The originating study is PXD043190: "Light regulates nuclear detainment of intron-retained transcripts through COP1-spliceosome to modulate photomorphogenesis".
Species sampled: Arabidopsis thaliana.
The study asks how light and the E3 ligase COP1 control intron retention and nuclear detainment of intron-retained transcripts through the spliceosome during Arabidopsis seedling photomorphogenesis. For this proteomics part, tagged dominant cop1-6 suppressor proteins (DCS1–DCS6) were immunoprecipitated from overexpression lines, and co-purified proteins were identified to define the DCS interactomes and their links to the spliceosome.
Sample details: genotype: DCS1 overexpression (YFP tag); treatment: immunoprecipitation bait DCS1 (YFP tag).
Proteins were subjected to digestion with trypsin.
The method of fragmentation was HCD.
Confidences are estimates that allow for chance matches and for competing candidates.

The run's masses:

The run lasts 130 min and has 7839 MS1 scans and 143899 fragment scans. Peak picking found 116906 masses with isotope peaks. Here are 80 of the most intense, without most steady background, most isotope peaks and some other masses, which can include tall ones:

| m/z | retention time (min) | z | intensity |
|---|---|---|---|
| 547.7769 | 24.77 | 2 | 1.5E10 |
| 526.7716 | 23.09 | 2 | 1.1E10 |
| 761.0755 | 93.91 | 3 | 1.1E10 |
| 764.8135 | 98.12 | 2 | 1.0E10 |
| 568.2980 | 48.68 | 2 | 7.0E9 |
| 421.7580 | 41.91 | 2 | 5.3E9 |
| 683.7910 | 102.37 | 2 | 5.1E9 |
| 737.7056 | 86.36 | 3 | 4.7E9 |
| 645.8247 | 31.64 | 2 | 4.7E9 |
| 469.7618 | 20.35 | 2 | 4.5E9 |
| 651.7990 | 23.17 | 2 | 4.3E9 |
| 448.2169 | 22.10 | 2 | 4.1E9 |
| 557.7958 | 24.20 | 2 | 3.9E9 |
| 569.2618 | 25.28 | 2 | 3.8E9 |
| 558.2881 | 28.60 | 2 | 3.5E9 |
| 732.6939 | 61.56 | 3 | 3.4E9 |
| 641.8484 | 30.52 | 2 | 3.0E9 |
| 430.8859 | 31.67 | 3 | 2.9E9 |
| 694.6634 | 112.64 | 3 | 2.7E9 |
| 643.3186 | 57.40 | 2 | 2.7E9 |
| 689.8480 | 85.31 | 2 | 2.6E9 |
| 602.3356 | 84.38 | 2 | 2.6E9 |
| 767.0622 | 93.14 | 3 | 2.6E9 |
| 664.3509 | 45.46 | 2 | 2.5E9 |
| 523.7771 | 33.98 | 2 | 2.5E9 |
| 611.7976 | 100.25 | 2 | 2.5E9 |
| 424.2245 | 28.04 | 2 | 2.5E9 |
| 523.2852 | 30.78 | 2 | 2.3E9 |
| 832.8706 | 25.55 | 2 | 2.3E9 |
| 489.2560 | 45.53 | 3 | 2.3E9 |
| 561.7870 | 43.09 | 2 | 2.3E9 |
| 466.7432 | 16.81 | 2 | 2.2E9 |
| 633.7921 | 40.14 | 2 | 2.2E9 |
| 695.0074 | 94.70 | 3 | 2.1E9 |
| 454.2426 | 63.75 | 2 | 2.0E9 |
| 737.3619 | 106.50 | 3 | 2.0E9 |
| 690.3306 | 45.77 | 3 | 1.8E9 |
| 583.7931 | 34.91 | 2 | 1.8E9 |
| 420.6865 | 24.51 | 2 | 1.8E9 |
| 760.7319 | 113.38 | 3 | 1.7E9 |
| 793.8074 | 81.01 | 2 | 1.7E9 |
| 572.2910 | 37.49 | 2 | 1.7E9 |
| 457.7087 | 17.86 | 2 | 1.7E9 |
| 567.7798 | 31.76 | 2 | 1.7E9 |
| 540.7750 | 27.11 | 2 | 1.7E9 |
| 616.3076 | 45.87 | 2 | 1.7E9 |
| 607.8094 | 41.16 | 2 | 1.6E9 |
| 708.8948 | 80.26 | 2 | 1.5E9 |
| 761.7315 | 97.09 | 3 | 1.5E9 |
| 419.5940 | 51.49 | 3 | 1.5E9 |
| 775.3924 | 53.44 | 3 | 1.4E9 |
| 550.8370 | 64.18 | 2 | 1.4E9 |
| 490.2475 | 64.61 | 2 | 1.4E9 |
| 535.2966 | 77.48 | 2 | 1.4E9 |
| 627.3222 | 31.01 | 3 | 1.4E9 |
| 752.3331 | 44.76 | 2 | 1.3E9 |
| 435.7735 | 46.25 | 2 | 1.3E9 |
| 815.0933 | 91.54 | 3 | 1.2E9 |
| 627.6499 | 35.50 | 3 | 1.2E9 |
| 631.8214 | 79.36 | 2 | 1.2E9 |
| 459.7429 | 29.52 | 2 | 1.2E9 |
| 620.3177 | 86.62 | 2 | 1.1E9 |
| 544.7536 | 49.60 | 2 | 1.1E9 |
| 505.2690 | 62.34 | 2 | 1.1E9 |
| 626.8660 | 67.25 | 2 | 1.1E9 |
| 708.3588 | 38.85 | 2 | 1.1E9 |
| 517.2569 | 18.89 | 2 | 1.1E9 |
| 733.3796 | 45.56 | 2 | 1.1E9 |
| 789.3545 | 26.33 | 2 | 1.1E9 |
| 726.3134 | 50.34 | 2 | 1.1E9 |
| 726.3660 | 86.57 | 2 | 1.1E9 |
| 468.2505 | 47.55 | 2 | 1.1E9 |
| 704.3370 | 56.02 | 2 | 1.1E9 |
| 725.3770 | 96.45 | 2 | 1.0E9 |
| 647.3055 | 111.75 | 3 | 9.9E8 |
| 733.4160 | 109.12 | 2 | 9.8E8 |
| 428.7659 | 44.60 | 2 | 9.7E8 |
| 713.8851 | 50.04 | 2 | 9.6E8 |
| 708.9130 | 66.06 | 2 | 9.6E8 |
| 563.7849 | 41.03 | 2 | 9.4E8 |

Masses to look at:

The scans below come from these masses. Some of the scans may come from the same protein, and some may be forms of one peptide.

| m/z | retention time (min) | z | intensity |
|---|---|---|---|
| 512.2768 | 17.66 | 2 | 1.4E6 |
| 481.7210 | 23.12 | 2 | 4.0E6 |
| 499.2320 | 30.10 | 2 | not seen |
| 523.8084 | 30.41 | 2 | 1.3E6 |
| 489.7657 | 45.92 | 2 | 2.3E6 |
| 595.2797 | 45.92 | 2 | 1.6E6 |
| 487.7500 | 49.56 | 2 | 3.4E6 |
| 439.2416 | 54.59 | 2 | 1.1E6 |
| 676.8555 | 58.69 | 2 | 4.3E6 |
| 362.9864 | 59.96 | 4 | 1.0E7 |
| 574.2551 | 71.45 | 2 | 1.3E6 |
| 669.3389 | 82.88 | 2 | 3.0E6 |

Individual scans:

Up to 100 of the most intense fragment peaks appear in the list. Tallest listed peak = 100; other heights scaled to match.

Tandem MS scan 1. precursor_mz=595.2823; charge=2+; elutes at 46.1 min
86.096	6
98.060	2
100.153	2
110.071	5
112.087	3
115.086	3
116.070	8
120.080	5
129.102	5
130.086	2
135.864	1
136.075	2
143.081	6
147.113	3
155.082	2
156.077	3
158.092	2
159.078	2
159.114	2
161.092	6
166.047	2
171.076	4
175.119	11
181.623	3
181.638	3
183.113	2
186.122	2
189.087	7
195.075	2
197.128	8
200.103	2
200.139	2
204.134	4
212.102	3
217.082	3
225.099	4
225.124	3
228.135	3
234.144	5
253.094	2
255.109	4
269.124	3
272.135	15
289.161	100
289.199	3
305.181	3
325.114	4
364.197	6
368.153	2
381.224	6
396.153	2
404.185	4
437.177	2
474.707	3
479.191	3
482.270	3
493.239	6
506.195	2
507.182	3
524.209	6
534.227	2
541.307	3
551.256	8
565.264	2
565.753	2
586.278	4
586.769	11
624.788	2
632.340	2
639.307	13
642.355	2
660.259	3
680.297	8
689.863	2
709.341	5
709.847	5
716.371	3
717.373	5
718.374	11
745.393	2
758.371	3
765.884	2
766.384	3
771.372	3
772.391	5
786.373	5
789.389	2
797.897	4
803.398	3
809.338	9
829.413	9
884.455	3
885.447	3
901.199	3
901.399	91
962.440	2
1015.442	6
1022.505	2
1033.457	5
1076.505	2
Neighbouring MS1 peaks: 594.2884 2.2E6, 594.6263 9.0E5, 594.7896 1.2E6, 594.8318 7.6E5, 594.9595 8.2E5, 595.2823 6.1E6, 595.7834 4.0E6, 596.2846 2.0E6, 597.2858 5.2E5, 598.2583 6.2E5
Candidate peptides:
1) (pyro)-QLREEFDNR [0.99]
Protein: ATP sulfurylase 2 (APS2, Q43870)
Ion assignments: 175.119 y1+, 289.161 y2+, 404.185 y3+, 551.256 y4+, 680.297 y5+, 809.338 y6+, 225.124 b2+, 381.224 b3+, 639.307 b5+, 786.373 b6+, 901.399 b7+, 1015.442 b8+, 158.092 y1-NH3+, 272.135 y2-NH3+, 534.227 y4-NH3+, 474.707 y7-NH3++, 364.197 b3-NH3+, 493.239 b4-NH3+, 197.128 a2+, 586.278 precursor-H2O++, 586.769 precursor-NH3++, 86.096 imm. L/I, 112.087 imm. R-NH3, 120.080 imm. F

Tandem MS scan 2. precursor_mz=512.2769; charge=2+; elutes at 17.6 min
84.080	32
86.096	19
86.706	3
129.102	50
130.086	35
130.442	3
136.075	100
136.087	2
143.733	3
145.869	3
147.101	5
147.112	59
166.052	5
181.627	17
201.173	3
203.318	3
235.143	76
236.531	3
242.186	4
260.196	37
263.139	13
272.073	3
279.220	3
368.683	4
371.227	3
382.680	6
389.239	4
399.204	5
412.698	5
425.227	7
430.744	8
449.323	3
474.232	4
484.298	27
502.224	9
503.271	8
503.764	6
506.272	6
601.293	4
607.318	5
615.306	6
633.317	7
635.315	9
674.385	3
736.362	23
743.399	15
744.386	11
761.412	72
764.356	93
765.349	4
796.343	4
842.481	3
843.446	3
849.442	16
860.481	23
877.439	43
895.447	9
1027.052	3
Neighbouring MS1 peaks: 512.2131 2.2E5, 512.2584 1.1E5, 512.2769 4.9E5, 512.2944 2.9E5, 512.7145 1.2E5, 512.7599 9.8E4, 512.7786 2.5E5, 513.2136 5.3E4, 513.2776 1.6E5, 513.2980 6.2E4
Candidate peptides:
1) YVSREELK [0.99]
Protein: Isopentenyl-diphosphate Delta-isomerase I, chloroplastic (IPP1, Q38929) (or a close relative)
Ion assignments: 147.112 y1+, 260.196 y2+, 389.239 y3+, 674.385 y5+, 761.412 y6+, 860.481 y7+, 430.744 y7++, 263.139 b2+, 506.272 b4+, 635.315 b5+, 764.356 b6+, 382.680 b6++, 877.439 b7+, 129.102 y1-H2O+, 130.086 y1-NH3+, 242.186 y2-H2O+, 371.227 y3-H2O+, 743.399 y6-H2O+, 744.386 y6-NH3+, 843.446 y7-NH3+, 235.143 a2+, 607.318 a5+, 736.362 a6+, 849.442 a7+, 503.271 precursor-H2O++, 503.764 precursor-NH3++, 502.224 internal-SREE, 84.080 imm. K-NH3, 86.096 imm. L/I, 136.075 imm. Y

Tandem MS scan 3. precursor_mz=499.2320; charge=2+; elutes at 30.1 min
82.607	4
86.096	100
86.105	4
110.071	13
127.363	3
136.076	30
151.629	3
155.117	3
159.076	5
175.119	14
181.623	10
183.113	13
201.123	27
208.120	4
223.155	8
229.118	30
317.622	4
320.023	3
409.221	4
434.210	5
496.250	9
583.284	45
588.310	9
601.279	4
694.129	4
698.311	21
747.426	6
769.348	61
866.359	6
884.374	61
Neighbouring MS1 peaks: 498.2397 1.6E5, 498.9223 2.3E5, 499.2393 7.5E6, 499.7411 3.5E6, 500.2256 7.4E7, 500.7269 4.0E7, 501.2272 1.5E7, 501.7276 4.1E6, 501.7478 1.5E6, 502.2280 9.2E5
Candidate peptides:
1) IDADSSSFR [0.99]
Protein: RCC1 domain-containing protein RUG3, mitochondrial (RUG3, Q9FJG9)
Ion assignments: 175.119 y1+, 409.221 y3+, 496.250 y4+, 583.284 y5+, 698.311 y6+, 769.348 y7+, 884.374 y8+, 229.118 b2+, 866.359 y8-H2O+, 201.123 a2+, 86.096 imm. L/I

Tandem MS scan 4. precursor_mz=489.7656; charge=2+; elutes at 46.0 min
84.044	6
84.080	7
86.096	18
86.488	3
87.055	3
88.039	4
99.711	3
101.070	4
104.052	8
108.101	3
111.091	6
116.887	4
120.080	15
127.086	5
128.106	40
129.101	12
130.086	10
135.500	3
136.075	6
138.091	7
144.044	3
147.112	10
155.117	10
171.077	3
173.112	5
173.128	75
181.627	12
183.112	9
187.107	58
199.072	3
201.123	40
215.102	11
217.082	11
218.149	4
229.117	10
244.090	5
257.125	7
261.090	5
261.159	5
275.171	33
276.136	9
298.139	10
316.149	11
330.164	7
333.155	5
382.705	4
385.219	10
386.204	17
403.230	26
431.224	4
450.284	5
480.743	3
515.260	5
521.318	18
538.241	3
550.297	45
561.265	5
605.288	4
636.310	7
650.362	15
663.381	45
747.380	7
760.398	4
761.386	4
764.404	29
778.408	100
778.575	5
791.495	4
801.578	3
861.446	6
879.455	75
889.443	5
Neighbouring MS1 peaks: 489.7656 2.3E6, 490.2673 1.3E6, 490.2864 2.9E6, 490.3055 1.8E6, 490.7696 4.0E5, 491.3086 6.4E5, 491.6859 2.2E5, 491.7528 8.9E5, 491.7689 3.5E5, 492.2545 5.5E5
Candidate peptides:
1) VTDLFQGAK [0.99]
Protein: Dirigent protein 6 (DIR6, Q9SUQ8)
Ion assignments: 147.112 y1+, 218.149 y2+, 275.171 y3+, 403.230 y4+, 550.297 y5+, 663.381 y6+, 778.408 y7+, 879.455 y8+, 201.123 b2+, 316.149 b3+, 761.386 b7+, 129.101 y1-H2O+, 130.086 y1-NH3+, 385.219 y4-H2O+, 386.204 y4-NH3+, 760.398 y7-H2O+, 861.446 y8-H2O+, 431.224 y8-H2O++, 183.112 b2-H2O+, 298.139 b3-H2O+, 173.128 a2+, 199.072 internal-TD-H2O, 217.082 internal-TD, 229.117 internal-DL, 257.125 internal-QGA, 261.159 internal-LF, 276.136 internal-FQ, 330.164 internal-TDL, 333.155 internal-FQG, 84.044 imm. Q-NH3, 84.080 imm. K-NH3, 86.096 imm. L/I, 88.039 imm. D, 101.070 imm. Q, 120.080 imm. F

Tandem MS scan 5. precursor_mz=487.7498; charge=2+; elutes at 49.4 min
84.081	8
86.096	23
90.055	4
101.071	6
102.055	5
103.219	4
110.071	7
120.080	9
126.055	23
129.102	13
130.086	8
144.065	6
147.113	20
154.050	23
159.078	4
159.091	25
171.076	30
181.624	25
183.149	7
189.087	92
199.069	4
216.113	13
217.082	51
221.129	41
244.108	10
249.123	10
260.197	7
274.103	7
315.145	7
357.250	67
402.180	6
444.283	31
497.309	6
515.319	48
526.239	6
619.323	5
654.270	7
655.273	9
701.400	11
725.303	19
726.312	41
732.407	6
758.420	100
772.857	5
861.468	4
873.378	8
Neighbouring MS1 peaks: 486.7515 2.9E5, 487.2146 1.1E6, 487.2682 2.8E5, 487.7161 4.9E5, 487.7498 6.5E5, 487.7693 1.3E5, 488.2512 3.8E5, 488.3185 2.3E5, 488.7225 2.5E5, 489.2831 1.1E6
Candidate peptides:
1) SEGWASPLK [0.99]
Protein: ATP sulfurylase 2 (APS2, Q43870) (or a close relative)
Ion assignments: 147.113 y1+, 260.197 y2+, 357.250 y3+, 444.283 y4+, 515.319 y5+, 701.400 y6+, 758.420 y7+, 217.082 b2+, 274.103 b3+, 129.102 y1-H2O+, 130.086 y1-NH3+, 497.309 y5-H2O+, 199.069 b2-H2O+, 189.087 a2+, 159.078 internal-AS, 216.113 internal-GW-CO, 244.108 internal-GW, 315.145 internal-GWA, 402.180 internal-GWAS, 84.081 imm. K-NH3, 86.096 imm. L/I, 102.055 imm. E, 159.091 imm. W

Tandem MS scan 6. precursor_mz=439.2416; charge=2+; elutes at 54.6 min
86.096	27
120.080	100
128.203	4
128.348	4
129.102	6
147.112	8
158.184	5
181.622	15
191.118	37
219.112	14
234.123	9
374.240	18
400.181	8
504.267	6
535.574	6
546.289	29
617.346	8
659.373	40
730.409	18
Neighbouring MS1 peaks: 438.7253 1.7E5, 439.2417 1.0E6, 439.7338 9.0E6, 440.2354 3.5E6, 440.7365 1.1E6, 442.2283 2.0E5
Candidate peptides:
1) FAIGDGGLK [0.99]
Protein: Snurportin-1 (At4g24880, Q93ZD6)
Ion assignments: 147.112 y1+, 374.240 y4+, 546.289 y6+, 659.373 y7+, 730.409 y8+, 219.112 b2+, 129.102 y1-H2O+, 191.118 a2+, 86.096 imm. L/I, 120.080 imm. F

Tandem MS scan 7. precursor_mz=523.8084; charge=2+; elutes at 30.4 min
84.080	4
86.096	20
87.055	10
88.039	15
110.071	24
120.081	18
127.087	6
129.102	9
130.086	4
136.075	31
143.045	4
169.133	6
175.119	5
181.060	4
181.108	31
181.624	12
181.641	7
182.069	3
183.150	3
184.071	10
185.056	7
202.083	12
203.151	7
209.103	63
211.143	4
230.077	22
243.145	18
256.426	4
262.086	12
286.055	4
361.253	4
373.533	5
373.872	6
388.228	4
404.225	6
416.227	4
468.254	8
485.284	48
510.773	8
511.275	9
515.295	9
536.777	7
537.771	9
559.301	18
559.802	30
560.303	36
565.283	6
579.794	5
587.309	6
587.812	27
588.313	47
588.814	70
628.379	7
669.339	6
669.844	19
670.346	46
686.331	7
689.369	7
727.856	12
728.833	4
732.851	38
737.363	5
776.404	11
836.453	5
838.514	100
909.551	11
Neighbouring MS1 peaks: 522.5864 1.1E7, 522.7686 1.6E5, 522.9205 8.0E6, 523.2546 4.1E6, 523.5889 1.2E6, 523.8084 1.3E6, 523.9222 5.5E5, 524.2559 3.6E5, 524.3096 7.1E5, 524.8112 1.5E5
Candidate peptides:
1) HAPILVGPSR [0.99]
Protein: Folate synthesis bifunctional protein, mitochondrial (MitHPPK/DHPS, Q9SZV3)
Ion assignments: 175.119 y1+, 416.227 y4+, 515.295 y5+, 628.379 y6+, 838.514 y8+, 909.551 y9+, 209.103 b2+, 181.108 a2+, 86.096 imm. L/I, 110.071 imm. H

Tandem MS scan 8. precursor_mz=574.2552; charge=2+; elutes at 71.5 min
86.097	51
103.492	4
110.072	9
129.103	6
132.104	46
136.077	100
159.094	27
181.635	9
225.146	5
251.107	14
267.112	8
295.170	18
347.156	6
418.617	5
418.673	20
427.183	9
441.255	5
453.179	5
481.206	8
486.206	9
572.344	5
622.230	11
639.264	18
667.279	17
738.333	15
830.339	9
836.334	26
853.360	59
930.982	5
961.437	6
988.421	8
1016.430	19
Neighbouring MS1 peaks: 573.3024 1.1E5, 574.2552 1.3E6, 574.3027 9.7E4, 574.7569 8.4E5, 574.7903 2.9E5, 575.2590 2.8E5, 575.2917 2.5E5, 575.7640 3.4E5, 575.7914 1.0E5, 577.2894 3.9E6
Candidate peptides:
1) WGEHEVDYL [0.99]
Protein: Isopentenyl-diphosphate Delta-isomerase I, chloroplastic (IPP1, Q38929)
Ion assignments: 132.104 y1+, 295.170 y2+, 961.437 y8+, 639.264 b5+, 738.333 b6+, 853.360 b7+, 427.183 b7++, 1016.430 b8+, 267.112 internal-EH, 453.179 internal-GEHE, 86.097 imm. L/I, 110.072 imm. H, 136.077 imm. Y, 159.094 imm. W

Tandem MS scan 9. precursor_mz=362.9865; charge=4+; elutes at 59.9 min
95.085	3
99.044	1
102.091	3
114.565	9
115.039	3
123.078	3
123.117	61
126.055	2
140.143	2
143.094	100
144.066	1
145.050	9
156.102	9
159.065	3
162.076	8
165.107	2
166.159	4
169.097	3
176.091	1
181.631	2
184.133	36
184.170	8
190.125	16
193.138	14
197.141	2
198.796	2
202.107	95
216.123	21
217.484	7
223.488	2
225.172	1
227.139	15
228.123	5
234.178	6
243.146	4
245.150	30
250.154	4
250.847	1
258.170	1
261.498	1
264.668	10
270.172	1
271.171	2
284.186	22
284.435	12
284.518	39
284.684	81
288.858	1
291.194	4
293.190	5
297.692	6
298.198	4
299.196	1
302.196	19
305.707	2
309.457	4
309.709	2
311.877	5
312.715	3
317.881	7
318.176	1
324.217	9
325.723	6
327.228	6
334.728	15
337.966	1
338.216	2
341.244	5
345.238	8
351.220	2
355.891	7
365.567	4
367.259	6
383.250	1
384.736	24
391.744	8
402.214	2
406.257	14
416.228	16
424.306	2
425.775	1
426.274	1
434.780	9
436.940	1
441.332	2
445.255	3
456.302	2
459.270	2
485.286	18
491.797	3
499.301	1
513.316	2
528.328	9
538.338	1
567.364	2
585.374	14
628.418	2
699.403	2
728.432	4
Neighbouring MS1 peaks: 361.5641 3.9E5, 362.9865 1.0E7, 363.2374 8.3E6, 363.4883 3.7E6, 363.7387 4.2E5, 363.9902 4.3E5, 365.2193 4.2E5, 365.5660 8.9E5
Candidate peptides: unknown

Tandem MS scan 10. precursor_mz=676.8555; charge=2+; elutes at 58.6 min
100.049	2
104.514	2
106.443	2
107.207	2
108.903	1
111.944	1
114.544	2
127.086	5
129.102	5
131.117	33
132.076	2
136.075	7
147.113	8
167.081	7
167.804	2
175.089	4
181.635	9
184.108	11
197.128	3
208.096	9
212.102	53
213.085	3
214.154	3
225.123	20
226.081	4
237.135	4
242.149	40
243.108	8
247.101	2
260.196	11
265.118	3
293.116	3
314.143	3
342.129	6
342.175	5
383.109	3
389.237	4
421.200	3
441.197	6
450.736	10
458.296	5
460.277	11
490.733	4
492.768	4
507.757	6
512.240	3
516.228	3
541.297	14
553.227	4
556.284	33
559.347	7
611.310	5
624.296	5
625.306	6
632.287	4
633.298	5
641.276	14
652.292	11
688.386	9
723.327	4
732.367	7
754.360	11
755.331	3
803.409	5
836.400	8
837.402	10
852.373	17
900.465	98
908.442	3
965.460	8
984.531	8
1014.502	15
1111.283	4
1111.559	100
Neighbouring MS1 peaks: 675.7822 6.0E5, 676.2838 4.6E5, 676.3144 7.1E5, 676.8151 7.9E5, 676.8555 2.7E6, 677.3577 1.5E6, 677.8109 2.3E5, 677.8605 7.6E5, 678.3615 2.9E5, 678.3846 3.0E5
Candidate peptides:
1) LQPNPDEVAEIK [0.99]
Protein: Isopentenyl-diphosphate Delta-isomerase I, chloroplastic (IPP1, Q38929)
Ion assignments: 147.113 y1+, 260.196 y2+, 389.237 y3+, 460.277 y4+, 559.347 y5+, 688.386 y6+, 803.409 y7+, 900.465 y8+, 450.736 y8++, 1014.502 y9+, 507.757 y9++, 1111.559 y10+, 556.284 y10++, 242.149 b2+, 129.102 y1-H2O+, 611.310 y11-H2O++, 225.123 b2-NH3+, 214.154 a2+, 184.108 internal-PN-CO, 212.102 internal-PN, 213.085 internal-PD, 342.129 internal-PDE, 441.197 internal-PDEV, 553.227 internal-PNPDE, 641.276 internal-PDEVAE, 652.292 internal-PNPDEV

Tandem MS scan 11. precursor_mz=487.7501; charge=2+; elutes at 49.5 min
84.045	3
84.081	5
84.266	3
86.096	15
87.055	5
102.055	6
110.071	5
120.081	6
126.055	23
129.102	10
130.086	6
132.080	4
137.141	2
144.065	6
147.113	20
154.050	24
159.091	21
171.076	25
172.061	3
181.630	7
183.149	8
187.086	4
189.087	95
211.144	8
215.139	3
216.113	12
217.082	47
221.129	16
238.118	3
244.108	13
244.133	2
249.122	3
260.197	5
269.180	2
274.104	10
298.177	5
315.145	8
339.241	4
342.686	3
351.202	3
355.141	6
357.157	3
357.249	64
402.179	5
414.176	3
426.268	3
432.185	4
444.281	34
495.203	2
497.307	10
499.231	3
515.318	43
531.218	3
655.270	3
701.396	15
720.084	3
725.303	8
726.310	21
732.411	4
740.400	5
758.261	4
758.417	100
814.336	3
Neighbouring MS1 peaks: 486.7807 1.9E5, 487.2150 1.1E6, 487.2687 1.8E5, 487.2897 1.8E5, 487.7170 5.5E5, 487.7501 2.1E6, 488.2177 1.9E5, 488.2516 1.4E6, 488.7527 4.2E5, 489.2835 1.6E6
Same precursor as scan 5 and at about the same time. Shared peaks include scan 5's b3+, y1+, y2+, y3+, y4+, y5+, y6+ and y7+.
Candidate peptides:
1) SEGWASPLK [0.99]
Protein: ATP sulfurylase 2 (APS2, Q43870) (or a close relative)
Ion assignments: 147.113 y1+, 260.197 y2+, 357.249 y3+, 444.281 y4+, 515.318 y5+, 701.396 y6+, 351.202 y6++, 758.417 y7+, 217.082 b2+, 274.104 b3+, 531.218 b5+, 129.102 y1-H2O+, 130.086 y1-NH3+, 339.241 y3-H2O+, 426.268 y4-H2O+, 497.307 y5-H2O+, 342.686 y6-NH3++, 189.087 a2+, 183.149 internal-PL-CO, 211.144 internal-PL, 216.113 internal-GW-CO, 244.108 internal-GW, 298.177 internal-SPL, 315.145 internal-GWA, 402.179 internal-GWAS, 84.045 imm. E-H2O, 84.081 imm. K-NH3, 86.096 imm. L/I, 102.055 imm. E, 159.091 imm. W

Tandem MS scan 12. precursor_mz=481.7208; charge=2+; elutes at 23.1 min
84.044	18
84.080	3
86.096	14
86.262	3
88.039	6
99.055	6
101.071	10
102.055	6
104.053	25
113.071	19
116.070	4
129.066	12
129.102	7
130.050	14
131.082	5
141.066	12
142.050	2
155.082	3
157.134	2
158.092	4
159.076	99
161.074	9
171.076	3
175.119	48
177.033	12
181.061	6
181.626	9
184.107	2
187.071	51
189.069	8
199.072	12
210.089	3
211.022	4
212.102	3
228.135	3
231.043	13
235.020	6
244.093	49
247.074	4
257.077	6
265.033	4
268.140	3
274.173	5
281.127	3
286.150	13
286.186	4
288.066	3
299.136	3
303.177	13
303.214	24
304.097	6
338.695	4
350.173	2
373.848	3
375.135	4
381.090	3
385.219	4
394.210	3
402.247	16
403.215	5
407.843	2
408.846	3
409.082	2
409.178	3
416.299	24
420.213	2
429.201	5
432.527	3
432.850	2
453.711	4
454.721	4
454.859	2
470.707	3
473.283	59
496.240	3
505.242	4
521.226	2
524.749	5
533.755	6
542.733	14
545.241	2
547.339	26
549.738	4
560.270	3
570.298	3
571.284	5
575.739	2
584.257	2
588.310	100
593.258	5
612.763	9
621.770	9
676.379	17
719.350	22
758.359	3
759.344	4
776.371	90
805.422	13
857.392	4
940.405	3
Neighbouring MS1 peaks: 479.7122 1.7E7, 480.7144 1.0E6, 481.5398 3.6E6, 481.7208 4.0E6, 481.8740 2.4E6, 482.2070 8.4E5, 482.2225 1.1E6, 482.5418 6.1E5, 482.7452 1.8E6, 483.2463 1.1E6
Candidate peptides:
1) DAGMDAVQR [0.99]
Protein: Isopentenyl-diphosphate Delta-isomerase I, chloroplastic (IPP1, Q38929) (or a close relative)
Ion assignments: 175.119 y1+, 303.177 y2+, 402.247 y3+, 473.283 y4+, 588.310 y5+, 719.350 y6+, 776.371 y7+, 187.071 b2+, 244.093 b3+, 375.135 b4+, 158.092 y1-NH3+, 286.150 y2-NH3+, 385.219 y3-NH3+, 570.298 y5-H2O+, 571.284 y5-NH3+, 758.359 y7-H2O+, 759.344 y7-NH3+, 88.039 a1+, 159.076 a2+, 129.066 internal-AG, 161.074 internal-GM-CO, 189.069 internal-GM, 228.135 internal-VQ, 247.074 internal-MD, 304.097 internal-GMD, 84.044 imm. Q-NH3, 101.071 imm. Q, 104.053 imm. M

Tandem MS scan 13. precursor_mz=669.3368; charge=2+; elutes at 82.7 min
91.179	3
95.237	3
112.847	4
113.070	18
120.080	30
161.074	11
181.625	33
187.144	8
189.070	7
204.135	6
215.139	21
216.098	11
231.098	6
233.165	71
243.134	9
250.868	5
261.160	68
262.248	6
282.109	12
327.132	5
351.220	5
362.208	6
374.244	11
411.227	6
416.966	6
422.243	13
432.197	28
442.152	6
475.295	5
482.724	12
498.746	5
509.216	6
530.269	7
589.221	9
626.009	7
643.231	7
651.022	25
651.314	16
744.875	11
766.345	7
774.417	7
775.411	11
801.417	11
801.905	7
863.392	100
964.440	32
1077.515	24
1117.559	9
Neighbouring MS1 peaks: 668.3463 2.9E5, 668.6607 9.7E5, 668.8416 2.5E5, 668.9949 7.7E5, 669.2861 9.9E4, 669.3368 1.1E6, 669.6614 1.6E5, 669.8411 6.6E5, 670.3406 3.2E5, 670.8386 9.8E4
Candidate peptides:
1) LFLTPDNDFAGK [0.99]
Protein: Ferredoxin-thioredoxin reductase catalytic chain, chloroplastic (FTRC, Q9SJ89)
Ion assignments: 204.135 y2+, 422.243 y4+, 651.314 y6+, 766.345 y7+, 863.392 y8+, 432.197 y8++, 964.440 y9+, 482.724 y9++, 1077.515 y10+, 261.160 b2+, 374.244 b3+, 475.295 b4+, 801.417 b7+, 530.269 y10-H2O++, 233.165 a2+, 187.144 internal-LT-CO, 215.139 internal-LT, 327.132 internal-PDN, 362.208 internal-FLT, 120.080 imm. F

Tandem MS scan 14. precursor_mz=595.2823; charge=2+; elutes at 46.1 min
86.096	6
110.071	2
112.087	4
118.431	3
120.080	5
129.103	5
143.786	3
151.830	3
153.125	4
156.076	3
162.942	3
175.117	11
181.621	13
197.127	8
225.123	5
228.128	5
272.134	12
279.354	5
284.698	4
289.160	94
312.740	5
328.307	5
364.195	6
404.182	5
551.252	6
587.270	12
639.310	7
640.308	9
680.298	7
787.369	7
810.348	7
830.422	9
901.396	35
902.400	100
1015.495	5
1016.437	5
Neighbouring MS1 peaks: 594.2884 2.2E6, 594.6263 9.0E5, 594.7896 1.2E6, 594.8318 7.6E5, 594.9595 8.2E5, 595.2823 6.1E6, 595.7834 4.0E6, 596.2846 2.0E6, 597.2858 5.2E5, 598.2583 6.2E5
The same precursor as scan 1 and at about the same time. Shared peaks include scan 1's b2+, b5+, b7+, y1+, y2+, y3+, y4+ and y5+.
Candidate peptides:
1) (pyro)-QLREEFDNR [0.99]
Protein: ATP sulfurylase 2 (APS2, Q43870)
Ion assignments: 175.117 y1+, 289.160 y2+, 404.182 y3+, 551.252 y4+, 680.298 y5+, 225.123 b2+, 639.310 b5+, 901.396 b7+, 272.134 y2-NH3+, 364.195 b3-NH3+, 197.127 a2+, 86.096 imm. L/I, 112.087 imm. R-NH3, 120.080 imm. F

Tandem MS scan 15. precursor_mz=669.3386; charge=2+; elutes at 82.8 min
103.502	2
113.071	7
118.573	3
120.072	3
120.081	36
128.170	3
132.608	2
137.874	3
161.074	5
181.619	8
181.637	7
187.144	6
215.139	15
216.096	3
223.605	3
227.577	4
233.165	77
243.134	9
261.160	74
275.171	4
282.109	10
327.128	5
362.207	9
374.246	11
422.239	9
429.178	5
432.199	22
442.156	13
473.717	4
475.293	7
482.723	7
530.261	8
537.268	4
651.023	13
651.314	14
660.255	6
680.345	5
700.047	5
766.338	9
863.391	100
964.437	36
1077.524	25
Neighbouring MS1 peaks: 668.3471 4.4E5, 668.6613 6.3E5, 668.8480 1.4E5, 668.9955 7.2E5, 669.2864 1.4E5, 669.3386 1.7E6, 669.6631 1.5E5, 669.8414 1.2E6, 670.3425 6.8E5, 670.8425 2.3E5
The same precursor as scan 13 and at about the same time. The peaks in common include scan 13's y4+, y6+, y7+, y8+, y8++, y9+, y9++ and y10+.
Candidate peptides:
1) LFLTPDNDFAGK [0.99]
Protein: Ferredoxin-thioredoxin reductase catalytic chain, chloroplastic (FTRC, Q9SJ89)
Ion assignments: 275.171 y3+, 422.239 y4+, 537.268 y5+, 651.314 y6+, 766.338 y7+, 863.391 y8+, 432.199 y8++, 964.437 y9+, 482.723 y9++, 1077.524 y10+, 261.160 b2+, 374.246 b3+, 475.293 b4+, 473.717 y9-H2O++, 530.261 y10-H2O++, 233.165 a2+, 187.144 internal-LT-CO, 215.139 internal-LT, 327.128 internal-PDN, 362.207 internal-FLT, 442.156 internal-PDND, 120.081 imm. F

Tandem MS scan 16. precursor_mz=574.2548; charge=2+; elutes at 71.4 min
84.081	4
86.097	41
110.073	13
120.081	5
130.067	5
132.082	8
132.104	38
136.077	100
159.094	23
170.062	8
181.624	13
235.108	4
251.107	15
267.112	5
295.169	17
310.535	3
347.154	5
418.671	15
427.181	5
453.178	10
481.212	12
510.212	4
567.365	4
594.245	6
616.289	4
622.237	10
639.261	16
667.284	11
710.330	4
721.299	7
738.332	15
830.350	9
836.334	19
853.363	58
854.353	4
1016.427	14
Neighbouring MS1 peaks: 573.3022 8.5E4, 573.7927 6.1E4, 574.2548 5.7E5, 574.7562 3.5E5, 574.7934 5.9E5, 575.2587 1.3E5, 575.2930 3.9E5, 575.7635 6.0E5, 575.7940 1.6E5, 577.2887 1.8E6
The same precursor as scan 8 and at about the same time. Recurring here: scan 8's b5+, b6+, b7+, b7++, b8+, y1+ and y2+.
Candidate peptides:
1) WGEHEVDYL [0.99]
Protein: Isopentenyl-diphosphate Delta-isomerase I, chloroplastic (IPP1, Q38929)
Ion assignments: 132.104 y1+, 295.169 y2+, 510.212 b4+, 639.261 b5+, 738.332 b6+, 853.363 b7+, 427.181 b7++, 1016.427 b8+, 267.112 internal-EH, 453.178 internal-GEHE, 481.212 internal-HEVD, 86.097 imm. L/I, 110.073 imm. H, 136.077 imm. Y, 159.094 imm. W

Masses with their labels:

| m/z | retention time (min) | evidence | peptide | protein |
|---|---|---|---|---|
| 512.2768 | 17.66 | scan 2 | YVSREELK | IPP1 (or a close relative) |
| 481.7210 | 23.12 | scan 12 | DAGMDAVQR | IPP1 (or a close relative) |
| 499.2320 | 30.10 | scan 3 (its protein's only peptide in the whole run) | IDADSSSFR | RUG3 (rests on one peptide) |
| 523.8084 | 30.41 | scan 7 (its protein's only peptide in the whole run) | HAPILVGPSR | MitHPPK/DHPS (rests on one peptide) |
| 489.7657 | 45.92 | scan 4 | VTDLFQGAK | DIR6 |
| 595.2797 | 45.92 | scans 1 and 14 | (pyro)-QLREEFDNR | APS2 |
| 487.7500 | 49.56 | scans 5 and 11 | SEGWASPLK | APS2 (or a close relative) |
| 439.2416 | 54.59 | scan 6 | FAIGDGGLK | Snurportin-1 (Q93ZD6) |
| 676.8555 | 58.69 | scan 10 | LQPNPDEVAEIK | IPP1 |
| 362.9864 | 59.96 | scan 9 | unknown | - |
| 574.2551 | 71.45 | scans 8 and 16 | WGEHEVDYL | IPP1 |
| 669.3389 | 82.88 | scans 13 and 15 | LFLTPDNDFAGK | FTRC |

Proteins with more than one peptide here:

- Scans 1, 5, 11 and 14: 2 peptides of ATP sulfurylase 2 (APS2, Q43870). These scans cover residues 109-117 and 244-252 of its 476 residues. 1 of the peptides could also come from a close relative.
- Scans 2, 8, 10, 12 and 16: 4 peptides of Isopentenyl-diphosphate Delta-isomerase I, chloroplastic (IPP1, Q38929). These scans cover residues 64-72, 204-212 and 221-240 of its 291 residues. 2 of the peptides could also come from a close relative.